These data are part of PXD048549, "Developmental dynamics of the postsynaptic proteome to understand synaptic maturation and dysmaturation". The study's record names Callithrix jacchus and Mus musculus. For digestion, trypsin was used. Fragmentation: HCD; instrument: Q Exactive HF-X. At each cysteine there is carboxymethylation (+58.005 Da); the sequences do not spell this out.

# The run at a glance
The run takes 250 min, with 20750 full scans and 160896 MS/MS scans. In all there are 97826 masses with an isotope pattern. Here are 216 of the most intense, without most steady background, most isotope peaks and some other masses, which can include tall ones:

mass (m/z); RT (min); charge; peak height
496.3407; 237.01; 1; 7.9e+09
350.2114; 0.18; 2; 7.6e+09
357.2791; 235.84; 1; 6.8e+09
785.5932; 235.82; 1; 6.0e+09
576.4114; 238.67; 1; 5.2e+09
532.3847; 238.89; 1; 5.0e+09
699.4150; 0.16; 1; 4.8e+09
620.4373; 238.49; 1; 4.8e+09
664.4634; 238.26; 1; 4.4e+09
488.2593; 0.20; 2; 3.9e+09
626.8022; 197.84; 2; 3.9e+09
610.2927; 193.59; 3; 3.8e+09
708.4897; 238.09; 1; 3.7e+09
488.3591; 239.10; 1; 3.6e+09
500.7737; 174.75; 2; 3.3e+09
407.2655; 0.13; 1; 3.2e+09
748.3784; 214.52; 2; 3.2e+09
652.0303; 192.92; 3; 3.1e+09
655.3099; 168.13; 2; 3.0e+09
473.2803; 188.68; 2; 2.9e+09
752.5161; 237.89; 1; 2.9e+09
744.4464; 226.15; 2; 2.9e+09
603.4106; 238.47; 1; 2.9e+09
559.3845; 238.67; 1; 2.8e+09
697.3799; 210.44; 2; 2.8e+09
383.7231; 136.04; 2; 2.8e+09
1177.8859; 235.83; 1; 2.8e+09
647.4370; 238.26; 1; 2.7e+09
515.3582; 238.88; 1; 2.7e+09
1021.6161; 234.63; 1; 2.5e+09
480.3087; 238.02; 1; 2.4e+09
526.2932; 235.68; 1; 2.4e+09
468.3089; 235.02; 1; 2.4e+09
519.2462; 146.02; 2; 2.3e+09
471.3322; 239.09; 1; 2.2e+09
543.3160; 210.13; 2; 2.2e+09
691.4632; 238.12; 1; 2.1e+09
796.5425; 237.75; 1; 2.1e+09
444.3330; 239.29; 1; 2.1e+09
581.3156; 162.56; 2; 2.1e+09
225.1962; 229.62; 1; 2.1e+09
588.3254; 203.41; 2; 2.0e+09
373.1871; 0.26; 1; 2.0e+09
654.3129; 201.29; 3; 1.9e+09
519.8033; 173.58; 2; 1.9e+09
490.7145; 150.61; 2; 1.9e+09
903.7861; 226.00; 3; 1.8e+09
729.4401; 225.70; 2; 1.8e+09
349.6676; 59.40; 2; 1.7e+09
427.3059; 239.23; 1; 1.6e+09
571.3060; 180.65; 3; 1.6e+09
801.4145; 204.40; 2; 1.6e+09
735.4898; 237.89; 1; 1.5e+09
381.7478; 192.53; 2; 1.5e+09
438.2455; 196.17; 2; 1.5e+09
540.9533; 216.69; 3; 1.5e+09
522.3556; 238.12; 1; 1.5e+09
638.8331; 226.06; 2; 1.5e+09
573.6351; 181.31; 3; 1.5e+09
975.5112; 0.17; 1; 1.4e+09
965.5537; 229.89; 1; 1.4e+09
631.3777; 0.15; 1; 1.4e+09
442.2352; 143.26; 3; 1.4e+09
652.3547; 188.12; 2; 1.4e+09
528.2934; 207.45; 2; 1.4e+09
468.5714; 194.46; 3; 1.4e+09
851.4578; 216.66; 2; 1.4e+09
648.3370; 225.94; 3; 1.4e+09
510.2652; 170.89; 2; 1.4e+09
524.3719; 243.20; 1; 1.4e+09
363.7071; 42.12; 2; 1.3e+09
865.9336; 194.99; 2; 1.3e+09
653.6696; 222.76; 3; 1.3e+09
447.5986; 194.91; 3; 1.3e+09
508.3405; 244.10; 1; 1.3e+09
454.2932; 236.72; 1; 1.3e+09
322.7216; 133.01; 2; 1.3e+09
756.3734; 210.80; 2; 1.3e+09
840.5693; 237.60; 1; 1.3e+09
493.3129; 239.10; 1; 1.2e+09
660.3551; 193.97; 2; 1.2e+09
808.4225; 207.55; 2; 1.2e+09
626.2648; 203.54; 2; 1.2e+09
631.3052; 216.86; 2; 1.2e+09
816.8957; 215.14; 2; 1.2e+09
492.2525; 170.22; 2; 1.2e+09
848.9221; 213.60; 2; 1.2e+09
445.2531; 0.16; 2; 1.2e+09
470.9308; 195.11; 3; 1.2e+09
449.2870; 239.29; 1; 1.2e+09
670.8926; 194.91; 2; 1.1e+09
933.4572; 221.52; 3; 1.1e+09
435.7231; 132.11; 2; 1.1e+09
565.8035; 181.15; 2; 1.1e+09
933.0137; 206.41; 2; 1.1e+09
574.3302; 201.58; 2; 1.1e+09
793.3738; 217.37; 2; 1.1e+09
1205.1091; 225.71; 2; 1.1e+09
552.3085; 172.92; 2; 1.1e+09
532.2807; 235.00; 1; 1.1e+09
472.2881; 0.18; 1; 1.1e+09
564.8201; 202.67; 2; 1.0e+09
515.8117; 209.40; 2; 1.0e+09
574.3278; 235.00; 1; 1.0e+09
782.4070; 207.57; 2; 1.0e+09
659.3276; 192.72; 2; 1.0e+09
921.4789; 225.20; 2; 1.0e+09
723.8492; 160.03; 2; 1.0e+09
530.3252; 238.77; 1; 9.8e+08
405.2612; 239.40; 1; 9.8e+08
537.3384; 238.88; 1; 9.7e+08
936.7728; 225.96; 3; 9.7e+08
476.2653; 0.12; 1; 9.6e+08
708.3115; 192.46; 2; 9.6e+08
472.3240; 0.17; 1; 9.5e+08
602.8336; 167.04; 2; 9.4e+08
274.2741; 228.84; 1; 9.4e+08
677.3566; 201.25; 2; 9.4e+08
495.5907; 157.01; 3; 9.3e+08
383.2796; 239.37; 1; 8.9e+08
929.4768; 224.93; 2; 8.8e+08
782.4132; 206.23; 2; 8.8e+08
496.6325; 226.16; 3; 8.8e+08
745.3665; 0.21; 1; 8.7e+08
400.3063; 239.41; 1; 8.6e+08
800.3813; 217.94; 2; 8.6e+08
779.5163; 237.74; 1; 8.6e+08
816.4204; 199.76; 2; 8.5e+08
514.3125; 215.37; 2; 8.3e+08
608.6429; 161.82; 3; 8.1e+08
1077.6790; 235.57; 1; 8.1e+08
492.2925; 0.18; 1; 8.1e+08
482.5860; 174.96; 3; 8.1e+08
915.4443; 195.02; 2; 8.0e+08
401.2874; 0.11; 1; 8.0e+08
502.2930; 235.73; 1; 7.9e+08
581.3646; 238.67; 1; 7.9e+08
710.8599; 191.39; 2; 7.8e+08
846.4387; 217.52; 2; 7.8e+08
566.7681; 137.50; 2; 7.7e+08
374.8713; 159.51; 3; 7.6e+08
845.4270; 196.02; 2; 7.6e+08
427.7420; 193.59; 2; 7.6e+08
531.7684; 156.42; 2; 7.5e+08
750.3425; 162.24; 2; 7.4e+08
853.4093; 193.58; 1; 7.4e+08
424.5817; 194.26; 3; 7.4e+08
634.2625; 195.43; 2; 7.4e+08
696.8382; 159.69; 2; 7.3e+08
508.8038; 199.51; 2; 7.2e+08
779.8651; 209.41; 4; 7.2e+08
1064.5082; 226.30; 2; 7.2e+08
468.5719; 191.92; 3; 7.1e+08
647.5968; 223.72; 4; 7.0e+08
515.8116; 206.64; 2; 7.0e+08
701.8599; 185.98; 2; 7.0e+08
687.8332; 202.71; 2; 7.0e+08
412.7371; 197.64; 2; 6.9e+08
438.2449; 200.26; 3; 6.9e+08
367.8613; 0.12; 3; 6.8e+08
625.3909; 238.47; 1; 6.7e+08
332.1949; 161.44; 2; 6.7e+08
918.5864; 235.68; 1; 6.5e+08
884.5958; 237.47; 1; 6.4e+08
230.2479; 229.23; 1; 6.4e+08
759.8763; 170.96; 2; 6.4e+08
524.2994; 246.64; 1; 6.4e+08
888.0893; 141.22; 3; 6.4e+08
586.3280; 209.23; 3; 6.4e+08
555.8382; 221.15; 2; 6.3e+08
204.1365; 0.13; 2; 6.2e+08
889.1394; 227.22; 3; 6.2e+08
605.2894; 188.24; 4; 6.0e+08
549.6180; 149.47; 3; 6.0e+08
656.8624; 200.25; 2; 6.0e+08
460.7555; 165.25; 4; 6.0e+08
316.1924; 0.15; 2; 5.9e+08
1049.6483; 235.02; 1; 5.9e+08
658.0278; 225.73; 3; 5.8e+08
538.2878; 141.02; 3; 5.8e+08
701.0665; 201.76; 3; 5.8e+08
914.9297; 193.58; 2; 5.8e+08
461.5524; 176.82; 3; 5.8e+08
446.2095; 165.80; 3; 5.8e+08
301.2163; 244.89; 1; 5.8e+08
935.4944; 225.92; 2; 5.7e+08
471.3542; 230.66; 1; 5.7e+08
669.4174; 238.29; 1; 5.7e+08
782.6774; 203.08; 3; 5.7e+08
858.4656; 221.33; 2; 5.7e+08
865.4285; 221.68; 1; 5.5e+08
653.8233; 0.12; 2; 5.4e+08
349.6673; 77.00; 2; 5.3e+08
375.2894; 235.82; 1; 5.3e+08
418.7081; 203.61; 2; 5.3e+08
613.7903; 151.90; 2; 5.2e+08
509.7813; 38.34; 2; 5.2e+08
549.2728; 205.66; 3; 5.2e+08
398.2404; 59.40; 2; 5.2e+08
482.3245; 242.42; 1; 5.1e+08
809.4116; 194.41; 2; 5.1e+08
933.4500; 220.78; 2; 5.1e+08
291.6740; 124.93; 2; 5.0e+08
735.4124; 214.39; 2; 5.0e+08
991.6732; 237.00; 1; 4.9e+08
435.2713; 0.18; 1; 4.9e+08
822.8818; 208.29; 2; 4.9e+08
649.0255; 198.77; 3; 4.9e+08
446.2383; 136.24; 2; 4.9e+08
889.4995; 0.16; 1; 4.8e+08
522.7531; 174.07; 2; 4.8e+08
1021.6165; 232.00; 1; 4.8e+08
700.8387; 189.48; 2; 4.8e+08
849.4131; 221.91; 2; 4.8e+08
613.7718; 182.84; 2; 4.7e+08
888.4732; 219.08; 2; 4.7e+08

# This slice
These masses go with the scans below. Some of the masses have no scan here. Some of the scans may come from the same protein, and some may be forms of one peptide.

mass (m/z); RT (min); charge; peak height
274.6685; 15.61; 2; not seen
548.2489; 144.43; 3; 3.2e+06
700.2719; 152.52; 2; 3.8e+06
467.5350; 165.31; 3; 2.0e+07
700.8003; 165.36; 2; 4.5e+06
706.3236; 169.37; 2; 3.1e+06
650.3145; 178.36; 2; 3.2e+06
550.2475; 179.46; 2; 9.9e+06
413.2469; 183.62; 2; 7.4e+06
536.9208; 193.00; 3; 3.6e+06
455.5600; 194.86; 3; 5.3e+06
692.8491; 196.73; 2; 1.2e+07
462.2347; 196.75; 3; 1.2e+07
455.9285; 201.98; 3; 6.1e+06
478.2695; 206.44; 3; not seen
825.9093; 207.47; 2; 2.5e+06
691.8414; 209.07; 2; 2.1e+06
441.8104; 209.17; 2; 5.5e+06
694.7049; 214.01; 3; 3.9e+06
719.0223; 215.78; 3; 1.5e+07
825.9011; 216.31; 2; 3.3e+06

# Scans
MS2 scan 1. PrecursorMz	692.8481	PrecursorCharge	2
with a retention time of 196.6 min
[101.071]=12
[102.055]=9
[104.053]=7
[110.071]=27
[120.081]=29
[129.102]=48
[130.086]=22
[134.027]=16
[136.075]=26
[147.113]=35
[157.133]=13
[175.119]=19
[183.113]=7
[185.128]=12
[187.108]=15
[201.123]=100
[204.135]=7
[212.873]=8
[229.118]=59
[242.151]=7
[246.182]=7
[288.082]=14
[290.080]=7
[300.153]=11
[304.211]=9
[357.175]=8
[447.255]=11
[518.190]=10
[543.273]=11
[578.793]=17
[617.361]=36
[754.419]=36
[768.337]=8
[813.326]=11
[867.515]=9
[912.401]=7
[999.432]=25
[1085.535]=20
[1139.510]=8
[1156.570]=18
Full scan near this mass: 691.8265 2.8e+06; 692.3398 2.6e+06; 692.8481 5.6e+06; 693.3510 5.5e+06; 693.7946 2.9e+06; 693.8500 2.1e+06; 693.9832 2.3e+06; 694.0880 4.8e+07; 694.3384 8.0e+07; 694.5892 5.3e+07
Peak assignments:
201.123	a2
229.118	b2
129.102	y1-H2O
754.419	y7
617.361	y6
147.113	y1
110.071	H immonium
130.086	y1-NH3
1085.535	y10
1156.570	y11
578.793	y11++
157.133	internal LA-CO
185.128	internal LA
300.153	b3
447.255	y4
543.273	y10++
518.190	b5
867.515	y8
357.175	b4
1139.510	b11
768.337	b7
246.182	y2
290.080	internal AGC
242.151	internal LAG
Rank 1: DLAGCIHGLSNVK (0.99)

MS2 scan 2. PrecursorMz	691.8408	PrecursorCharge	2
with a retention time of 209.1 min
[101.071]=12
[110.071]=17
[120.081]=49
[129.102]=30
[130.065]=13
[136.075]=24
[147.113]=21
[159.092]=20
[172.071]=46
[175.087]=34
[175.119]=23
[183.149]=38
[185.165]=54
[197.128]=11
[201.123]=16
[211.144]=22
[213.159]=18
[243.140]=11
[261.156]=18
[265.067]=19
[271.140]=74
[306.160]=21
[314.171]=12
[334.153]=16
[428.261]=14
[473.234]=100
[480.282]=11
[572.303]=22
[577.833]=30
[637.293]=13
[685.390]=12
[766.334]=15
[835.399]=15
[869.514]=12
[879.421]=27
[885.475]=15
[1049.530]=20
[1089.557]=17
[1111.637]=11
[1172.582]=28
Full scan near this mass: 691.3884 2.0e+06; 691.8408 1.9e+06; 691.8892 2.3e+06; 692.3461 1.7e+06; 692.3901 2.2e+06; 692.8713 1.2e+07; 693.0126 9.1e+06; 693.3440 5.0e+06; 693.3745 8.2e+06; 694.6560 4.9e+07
Peak assignments:
120.081	F immonium
129.102	y1-H2O
147.113	y1
306.160	a2
159.092	W immonium
1049.530	y10
201.123	y2-NH3
334.153	b2
835.399	y8
Rank 1: FWTLCGNALTAK (0.90)

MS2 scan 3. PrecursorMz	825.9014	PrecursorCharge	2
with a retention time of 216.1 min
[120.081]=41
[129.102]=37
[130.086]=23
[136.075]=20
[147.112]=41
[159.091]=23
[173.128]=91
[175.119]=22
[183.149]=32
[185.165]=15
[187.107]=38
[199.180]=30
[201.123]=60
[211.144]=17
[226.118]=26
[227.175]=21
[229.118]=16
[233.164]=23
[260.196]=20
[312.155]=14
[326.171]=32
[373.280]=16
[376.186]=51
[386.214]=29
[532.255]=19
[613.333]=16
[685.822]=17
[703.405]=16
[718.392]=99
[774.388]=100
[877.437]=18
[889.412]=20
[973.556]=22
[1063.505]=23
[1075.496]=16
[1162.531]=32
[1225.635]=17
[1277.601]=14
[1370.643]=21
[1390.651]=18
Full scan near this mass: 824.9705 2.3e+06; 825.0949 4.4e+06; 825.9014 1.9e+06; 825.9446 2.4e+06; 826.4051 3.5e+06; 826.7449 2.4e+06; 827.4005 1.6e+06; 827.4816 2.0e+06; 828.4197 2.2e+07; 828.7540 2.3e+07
Peak assignments:
774.388	y6
376.186	b3
120.081	F immonium
1162.531	y9
386.214	y3
159.091	W immonium
233.164	a2
175.119	y1
136.075	Y immonium
889.412	y7
1075.496	y8
Rank 1: IFDISWDPYQPNR (0.99)

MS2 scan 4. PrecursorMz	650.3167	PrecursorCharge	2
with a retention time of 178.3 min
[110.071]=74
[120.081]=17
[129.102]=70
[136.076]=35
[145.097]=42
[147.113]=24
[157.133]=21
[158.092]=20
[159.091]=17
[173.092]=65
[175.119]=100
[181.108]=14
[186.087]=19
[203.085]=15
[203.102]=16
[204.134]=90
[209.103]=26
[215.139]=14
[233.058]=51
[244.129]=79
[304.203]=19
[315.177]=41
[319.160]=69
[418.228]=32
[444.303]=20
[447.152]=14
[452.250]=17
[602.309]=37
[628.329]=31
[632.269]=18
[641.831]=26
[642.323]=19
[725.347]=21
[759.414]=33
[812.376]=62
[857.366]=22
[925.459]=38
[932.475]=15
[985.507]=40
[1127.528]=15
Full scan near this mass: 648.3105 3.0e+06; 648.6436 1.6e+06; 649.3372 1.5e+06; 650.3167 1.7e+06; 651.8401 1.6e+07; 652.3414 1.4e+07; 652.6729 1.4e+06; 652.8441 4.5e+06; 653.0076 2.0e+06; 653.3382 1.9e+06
Peak assignments:
244.129	b3
129.102	y1-H2O
173.092	b2
812.376	y8
145.097	a2
925.459	y9
147.113	y1
725.347	y7
452.250	y4
120.081	F immonium
1127.528	y11
Rank 1: TAAMLSSADAFSK (0.99)

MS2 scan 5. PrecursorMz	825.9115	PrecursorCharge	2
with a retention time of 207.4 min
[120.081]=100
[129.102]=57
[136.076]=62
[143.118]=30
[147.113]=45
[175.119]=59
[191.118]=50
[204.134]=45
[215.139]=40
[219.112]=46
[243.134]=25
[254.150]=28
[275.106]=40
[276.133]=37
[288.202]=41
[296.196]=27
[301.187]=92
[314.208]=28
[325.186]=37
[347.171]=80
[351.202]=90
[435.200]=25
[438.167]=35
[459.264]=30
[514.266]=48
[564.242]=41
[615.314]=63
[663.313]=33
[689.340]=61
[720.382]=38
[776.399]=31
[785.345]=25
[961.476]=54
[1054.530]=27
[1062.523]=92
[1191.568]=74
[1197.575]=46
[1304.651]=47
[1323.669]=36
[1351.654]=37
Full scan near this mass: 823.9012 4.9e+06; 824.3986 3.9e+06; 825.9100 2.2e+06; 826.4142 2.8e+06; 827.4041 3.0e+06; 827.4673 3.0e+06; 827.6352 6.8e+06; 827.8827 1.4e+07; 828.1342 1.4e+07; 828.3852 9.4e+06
Peak assignments:
120.081	F immonium
1062.523	y9
347.171	b3
1191.568	y10
175.119	y1
961.476	y8
191.118	a2
1304.651	y11
219.112	b2
564.242	y4
663.313	y5
776.399	y6
435.200	y3
Rank 1: AFQLETGQLVECVR (0.99)

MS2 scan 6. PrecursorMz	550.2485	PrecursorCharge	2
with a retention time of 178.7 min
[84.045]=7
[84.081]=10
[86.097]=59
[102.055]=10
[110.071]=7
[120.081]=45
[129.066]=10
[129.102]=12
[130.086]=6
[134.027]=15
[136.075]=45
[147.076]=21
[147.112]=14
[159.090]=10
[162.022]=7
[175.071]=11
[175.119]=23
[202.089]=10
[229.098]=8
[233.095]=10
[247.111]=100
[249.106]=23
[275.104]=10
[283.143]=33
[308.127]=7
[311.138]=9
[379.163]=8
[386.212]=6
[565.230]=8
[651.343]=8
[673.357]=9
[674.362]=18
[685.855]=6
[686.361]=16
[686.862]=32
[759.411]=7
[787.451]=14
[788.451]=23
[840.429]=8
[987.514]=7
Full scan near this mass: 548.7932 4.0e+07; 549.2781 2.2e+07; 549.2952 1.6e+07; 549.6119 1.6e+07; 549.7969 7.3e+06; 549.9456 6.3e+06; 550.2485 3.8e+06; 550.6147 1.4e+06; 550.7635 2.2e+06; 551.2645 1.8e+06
Peak assignments:
120.081	F immonium
147.076	a2
147.112	y1
129.102	y1-H2O
175.071	b2
159.090	W immonium
84.081	K-NH3 immonium
379.163	y3
308.127	y2
130.086	y1-NH3
Rank 1: SSGGFVWACK (0.90)

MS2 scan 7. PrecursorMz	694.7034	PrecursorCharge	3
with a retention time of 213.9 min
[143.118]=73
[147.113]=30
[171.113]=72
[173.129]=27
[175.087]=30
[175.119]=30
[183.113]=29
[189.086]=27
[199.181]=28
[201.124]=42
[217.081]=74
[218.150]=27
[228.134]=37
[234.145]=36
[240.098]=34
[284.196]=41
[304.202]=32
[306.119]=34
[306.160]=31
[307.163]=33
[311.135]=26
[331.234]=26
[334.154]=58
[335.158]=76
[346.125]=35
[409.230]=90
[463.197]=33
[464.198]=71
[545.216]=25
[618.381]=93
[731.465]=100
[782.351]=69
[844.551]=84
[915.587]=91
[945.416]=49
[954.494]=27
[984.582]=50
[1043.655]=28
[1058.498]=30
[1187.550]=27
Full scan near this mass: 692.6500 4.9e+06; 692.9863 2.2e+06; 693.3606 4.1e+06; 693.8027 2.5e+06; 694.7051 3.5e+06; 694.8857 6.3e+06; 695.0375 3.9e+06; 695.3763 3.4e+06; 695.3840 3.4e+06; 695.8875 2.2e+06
Peak assignments:
409.230	y3
143.118	a2
171.113	b2
782.351	y7
945.416	y8
284.196	b3
175.119	y1
1058.498	y9
1187.550	y10
954.494	b18++
Rank 1: AVLLNLGTIELYGSNDPHR (0.90)

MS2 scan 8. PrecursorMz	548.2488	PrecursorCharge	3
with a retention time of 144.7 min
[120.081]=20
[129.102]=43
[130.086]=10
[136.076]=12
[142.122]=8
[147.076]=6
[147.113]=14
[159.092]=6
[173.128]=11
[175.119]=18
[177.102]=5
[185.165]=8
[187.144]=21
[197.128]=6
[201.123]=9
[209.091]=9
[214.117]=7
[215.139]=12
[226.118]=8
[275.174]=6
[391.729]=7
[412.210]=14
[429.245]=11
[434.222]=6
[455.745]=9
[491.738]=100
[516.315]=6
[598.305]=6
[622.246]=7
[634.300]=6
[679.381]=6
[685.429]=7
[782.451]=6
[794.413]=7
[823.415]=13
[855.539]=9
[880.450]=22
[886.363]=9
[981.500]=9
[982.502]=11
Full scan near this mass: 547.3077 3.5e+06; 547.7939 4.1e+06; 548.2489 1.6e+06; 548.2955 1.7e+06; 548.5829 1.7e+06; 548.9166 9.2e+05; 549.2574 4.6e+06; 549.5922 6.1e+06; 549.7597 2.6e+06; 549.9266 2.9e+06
Peak assignments:
129.102	y1-H2O
147.113	y1
136.076	Y immonium
130.086	y1-NH3
201.123	y2-NH3
226.118	b2-NH3
622.246	y6
275.174	y3
159.092	W immonium
Rank 1: NKWWYDKGECGAK (0.90)

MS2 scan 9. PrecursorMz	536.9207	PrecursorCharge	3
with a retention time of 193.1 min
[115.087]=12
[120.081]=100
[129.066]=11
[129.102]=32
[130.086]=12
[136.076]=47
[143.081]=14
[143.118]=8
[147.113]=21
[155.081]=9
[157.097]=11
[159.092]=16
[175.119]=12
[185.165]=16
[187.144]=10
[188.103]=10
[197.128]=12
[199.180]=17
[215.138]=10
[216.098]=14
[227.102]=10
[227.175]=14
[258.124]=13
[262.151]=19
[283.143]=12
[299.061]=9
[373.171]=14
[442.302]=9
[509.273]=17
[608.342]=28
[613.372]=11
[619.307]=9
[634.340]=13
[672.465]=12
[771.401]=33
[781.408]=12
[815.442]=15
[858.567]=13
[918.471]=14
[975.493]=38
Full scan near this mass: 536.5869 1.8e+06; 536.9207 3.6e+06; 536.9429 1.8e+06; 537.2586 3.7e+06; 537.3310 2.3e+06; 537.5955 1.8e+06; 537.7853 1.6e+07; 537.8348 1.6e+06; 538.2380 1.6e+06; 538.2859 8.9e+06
Peak assignments: -
Rank 1: no reliable match

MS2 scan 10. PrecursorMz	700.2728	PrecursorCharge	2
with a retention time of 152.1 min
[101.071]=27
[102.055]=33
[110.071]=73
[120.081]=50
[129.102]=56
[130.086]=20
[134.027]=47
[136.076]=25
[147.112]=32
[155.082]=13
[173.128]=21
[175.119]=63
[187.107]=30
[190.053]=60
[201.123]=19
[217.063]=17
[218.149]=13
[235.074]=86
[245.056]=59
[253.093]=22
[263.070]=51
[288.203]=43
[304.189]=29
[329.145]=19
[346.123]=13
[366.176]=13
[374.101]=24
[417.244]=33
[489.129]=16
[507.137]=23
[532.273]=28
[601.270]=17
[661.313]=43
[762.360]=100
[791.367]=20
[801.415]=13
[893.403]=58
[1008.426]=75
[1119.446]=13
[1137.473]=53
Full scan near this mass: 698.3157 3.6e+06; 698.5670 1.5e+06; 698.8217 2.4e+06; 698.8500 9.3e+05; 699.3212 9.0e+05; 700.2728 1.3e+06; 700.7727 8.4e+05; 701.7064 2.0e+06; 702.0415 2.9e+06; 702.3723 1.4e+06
Peak assignments:
762.360	y6
235.074	a2
1008.426	y8
175.119	y1
245.056	b2-H2O
893.403	y7
1137.473	y9
263.070	b2
134.027	a1
661.313	y5
288.203	y2
417.244	y3
102.055	E immonium
532.273	y4
374.101	b3-H2O
507.137	b4
489.129	b4-H2O
346.123	internal TED
Rank 1: CTEDMTEDELR (0.99)

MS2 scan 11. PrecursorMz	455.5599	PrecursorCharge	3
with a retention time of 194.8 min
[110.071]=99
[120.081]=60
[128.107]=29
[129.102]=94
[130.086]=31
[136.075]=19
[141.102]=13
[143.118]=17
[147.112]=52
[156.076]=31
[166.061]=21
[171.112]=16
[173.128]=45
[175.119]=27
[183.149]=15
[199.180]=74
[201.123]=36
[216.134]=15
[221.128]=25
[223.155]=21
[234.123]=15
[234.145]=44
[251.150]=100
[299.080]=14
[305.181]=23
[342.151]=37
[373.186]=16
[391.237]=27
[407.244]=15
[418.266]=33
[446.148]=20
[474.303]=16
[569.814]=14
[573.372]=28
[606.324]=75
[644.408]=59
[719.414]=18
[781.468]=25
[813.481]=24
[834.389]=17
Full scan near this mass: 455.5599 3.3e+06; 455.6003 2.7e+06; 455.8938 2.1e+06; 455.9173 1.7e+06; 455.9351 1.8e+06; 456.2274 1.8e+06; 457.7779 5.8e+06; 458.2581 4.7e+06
Peak assignments:
110.071	H immonium
129.102	y1-H2O
606.324	y5
120.081	F immonium
147.112	y1
173.128	a2
234.145	y2
201.123	b2
130.086	y1-NH3
446.148	internal FCH
719.414	y6
373.186	internal PFQ
216.134	y2-H2O
Rank 1: VTFCHLPFQSK (0.99)
Likely interfering peptide: LIEEVHAVVTVR [z=3] - y1 175.119, y4 474.303, y5 573.372, y6 644.408, y7 781.468

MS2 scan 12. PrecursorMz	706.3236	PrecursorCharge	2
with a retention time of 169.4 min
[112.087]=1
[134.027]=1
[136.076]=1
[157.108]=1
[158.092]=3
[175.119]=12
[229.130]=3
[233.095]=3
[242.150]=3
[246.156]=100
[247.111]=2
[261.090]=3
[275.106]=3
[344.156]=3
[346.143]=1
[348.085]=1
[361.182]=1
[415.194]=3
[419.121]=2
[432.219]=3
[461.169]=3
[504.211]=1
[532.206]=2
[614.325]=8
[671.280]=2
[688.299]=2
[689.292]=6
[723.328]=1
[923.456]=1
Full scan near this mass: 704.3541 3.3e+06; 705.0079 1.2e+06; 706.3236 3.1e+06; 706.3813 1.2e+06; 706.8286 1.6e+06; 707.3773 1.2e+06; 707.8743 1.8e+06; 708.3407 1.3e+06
Peak assignments:
432.219	y4-H2O
261.090	b2
233.095	a2
923.456	y9
723.328	y7
Rank 1: VCVETVESGAMTK (0.90)

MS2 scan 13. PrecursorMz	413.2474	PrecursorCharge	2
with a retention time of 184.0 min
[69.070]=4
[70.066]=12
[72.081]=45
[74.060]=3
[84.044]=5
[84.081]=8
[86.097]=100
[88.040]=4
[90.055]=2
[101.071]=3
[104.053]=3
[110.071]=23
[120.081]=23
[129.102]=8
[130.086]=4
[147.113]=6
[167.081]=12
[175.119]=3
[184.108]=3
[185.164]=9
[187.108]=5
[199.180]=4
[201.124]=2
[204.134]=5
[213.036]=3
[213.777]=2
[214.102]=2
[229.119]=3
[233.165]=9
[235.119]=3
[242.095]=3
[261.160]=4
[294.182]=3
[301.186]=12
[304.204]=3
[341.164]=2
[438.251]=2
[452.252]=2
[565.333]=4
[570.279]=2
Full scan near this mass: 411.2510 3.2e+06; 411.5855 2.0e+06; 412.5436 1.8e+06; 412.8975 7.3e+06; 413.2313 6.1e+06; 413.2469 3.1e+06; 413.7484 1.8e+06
Peak assignments:
86.097	L/I immonium
120.081	F immonium
233.165	a2
84.081	K-NH3 immonium
129.102	y1-H2O
147.113	y1
565.333	y5
130.086	y1-NH3
261.160	b2
294.182	y2
74.060	T immonium
452.252	y4
Rank 1: IFIGTFK (0.95)

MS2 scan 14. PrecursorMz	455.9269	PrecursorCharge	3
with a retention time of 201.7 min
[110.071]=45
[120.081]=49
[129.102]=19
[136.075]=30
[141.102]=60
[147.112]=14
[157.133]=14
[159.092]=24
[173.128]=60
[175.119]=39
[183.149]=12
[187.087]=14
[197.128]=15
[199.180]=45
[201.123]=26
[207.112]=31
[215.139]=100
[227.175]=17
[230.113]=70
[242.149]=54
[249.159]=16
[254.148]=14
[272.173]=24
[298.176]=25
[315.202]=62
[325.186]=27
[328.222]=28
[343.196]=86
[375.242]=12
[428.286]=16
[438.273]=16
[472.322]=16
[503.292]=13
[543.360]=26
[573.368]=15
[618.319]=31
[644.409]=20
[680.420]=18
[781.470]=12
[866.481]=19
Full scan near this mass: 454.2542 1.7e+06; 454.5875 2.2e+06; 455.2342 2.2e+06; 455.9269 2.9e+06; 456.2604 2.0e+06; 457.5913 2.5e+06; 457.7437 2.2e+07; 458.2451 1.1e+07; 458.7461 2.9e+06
Peak assignments:
110.071	H immonium
175.119	y1
543.360	y5
159.092	W immonium
272.173	a2
866.481	y8
680.420	y6
472.322	y4
Rank 1: LWSLADHALIAR (0.90)

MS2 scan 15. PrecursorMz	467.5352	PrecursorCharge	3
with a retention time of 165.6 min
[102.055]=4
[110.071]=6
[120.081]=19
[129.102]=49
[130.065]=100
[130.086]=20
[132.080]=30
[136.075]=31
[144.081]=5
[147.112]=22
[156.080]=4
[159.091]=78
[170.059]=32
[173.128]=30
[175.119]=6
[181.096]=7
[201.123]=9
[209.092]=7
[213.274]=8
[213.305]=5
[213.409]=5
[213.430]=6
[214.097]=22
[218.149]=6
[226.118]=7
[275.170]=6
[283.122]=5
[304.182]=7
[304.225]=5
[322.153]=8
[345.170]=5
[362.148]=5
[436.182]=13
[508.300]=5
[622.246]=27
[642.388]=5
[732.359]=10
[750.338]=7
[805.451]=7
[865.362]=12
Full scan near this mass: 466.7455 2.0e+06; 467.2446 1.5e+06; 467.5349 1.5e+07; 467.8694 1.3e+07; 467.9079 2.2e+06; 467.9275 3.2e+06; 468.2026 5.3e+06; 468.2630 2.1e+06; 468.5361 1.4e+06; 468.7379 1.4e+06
Against scan 8, this peptide measures about 242.14 Da lighter. The peaks in common include that scan's y1, y3 and y6.
Peak assignments:
159.091	W immonium
129.102	y1-H2O
136.075	Y immonium
622.246	y6
147.112	y1
130.086	y1-NH3
436.182	y4
865.362	y8
201.123	y2-NH3
750.338	y7
218.149	y2
275.170	y3
345.170	a2
283.122	y5++
102.055	E immonium
Rank 1: WWYDKGECGAK (0.99)

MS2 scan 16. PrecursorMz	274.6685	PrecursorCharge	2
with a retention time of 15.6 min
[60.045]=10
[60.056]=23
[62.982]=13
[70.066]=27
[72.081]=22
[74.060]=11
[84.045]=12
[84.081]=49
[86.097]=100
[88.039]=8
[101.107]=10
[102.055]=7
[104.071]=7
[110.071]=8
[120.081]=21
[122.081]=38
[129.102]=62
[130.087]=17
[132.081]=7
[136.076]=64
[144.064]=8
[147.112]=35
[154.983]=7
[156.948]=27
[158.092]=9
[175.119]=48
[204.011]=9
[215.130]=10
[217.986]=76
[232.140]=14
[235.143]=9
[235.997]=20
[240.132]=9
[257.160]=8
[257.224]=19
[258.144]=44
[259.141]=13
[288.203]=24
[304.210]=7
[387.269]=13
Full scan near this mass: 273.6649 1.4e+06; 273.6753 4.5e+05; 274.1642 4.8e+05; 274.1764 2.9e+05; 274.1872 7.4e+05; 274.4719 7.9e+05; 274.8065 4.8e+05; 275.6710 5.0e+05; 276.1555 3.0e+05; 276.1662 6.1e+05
Peak assignments: -
Rank 1: unknown

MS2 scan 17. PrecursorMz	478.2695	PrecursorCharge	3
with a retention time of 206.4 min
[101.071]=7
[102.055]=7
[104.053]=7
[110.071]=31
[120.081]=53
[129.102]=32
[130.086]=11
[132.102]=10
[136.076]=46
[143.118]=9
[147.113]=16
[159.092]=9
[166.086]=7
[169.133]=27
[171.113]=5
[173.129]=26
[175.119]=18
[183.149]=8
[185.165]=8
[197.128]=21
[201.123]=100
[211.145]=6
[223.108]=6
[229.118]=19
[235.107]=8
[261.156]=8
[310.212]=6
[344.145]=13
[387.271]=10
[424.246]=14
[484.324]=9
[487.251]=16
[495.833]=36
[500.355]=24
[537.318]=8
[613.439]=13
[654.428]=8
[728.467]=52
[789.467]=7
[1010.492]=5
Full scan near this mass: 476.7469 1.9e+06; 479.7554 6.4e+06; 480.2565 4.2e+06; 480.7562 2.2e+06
Peak assignments:
129.102	y1-H2O
110.071	H immonium
147.113	y1
487.251	y4
130.086	y1-NH3
159.092	W immonium
183.149	a2
261.156	y2
102.055	E immonium
211.145	b2
310.212	b3
1010.492	y8
Rank 1: LPVLSWIHPENK (0.50); alternatively IPVLSWIHPENK (0.50)
The sequence fits with Ile and with Leu.
Likely interfering peptide: DIDILIVR [z=2] - y1 175.119, b2 229.118, b3 344.145, y3 387.271, y4 500.355, y5 613.439, y6 728.467

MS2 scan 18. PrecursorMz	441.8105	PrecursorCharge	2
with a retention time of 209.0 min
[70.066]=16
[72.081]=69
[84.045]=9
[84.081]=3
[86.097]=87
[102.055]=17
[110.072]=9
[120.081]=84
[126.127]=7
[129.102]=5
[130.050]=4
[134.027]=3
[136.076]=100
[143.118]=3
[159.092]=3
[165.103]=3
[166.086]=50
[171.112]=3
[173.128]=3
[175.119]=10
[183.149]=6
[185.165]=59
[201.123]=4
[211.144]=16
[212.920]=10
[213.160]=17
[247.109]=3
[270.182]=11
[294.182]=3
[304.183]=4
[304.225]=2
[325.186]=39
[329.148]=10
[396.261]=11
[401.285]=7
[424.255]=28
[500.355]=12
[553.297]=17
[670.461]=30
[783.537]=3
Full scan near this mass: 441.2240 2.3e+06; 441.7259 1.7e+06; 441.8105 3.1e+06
Peak assignments:
86.097	L/I immonium
72.081	V immonium
185.165	a2
670.461	y6
213.160	b2
500.355	y4
270.182	b3
175.119	y1
401.285	y3
783.537	y7
Rank 1: VLGLVLLR (0.75)

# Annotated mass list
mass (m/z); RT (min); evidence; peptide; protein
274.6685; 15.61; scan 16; unlabelled; -
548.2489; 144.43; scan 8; NKWWYDKGECGAK; GRIA2 (or a close relative)
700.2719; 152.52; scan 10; CTEDMTEDELR; TARDBP
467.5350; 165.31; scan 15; WWYDKGECGAK; GRIA2 (or a close relative)
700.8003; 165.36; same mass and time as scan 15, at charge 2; WWYDKGECGAK; GRIA2 (or a close relative)
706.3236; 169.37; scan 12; VCVETVESGAMTK; IDH2
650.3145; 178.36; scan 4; TAAMLSSADAFSK; STXBP5
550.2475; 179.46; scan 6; SSGGFVWACK; IDH2
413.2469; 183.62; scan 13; IFIGTFK; Snrpb (or a close relative)
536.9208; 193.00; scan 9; unlabelled; -
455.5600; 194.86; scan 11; VTFCHLPFQSK; STXBP5
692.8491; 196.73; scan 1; DLAGCIHGLSNVK; IDH2
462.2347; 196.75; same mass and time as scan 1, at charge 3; DLAGCIHGLSNVK; IDH2
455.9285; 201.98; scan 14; LWSLADHALIAR; EML6
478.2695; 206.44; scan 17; LPVLSWIHPENK (I or L uncertain); Mtm1
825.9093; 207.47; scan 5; AFQLETGQLVECVR; EML6
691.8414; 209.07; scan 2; FWTLCGNALTAK; EML6
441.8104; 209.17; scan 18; VLGLVLLR (uncertain); Snrpb (or a close relative), if the peptide is right
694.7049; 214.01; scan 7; AVLLNLGTIELYGSNDPHR; STXBP5
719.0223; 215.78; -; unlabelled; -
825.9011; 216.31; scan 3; IFDISWDPYQPNR; EML6

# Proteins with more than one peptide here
- Scans 1, 6 and 12: 3 peptides of Isocitrate dehydrogenase [NADP] (IDH2, F7IEU5). These scans cover residues 300-309 and 401-426 of its 452 residues.
- Scans 2, 3, 5 and 14: 4 peptides of EMAP like 6 (EML6, F7GQJ1). These scans cover residues 153-165, 176-187, 351-362 and 1654-1667 of its 1969 residues.
- Scans 4, 7 and 11: 3 peptides of Syntaxin-binding protein 5 (STXBP5, A0A5F4WIX8). These scans cover residues 147-157, 663-681 and 1152-1164 of its 1181 residues.
- Scans 8 and 15: 2 peptides of Glutamate receptor (GRIA2, U3DQW2). These scans cover residues 785-797 of its 883 residues. Each could also come from a close relative.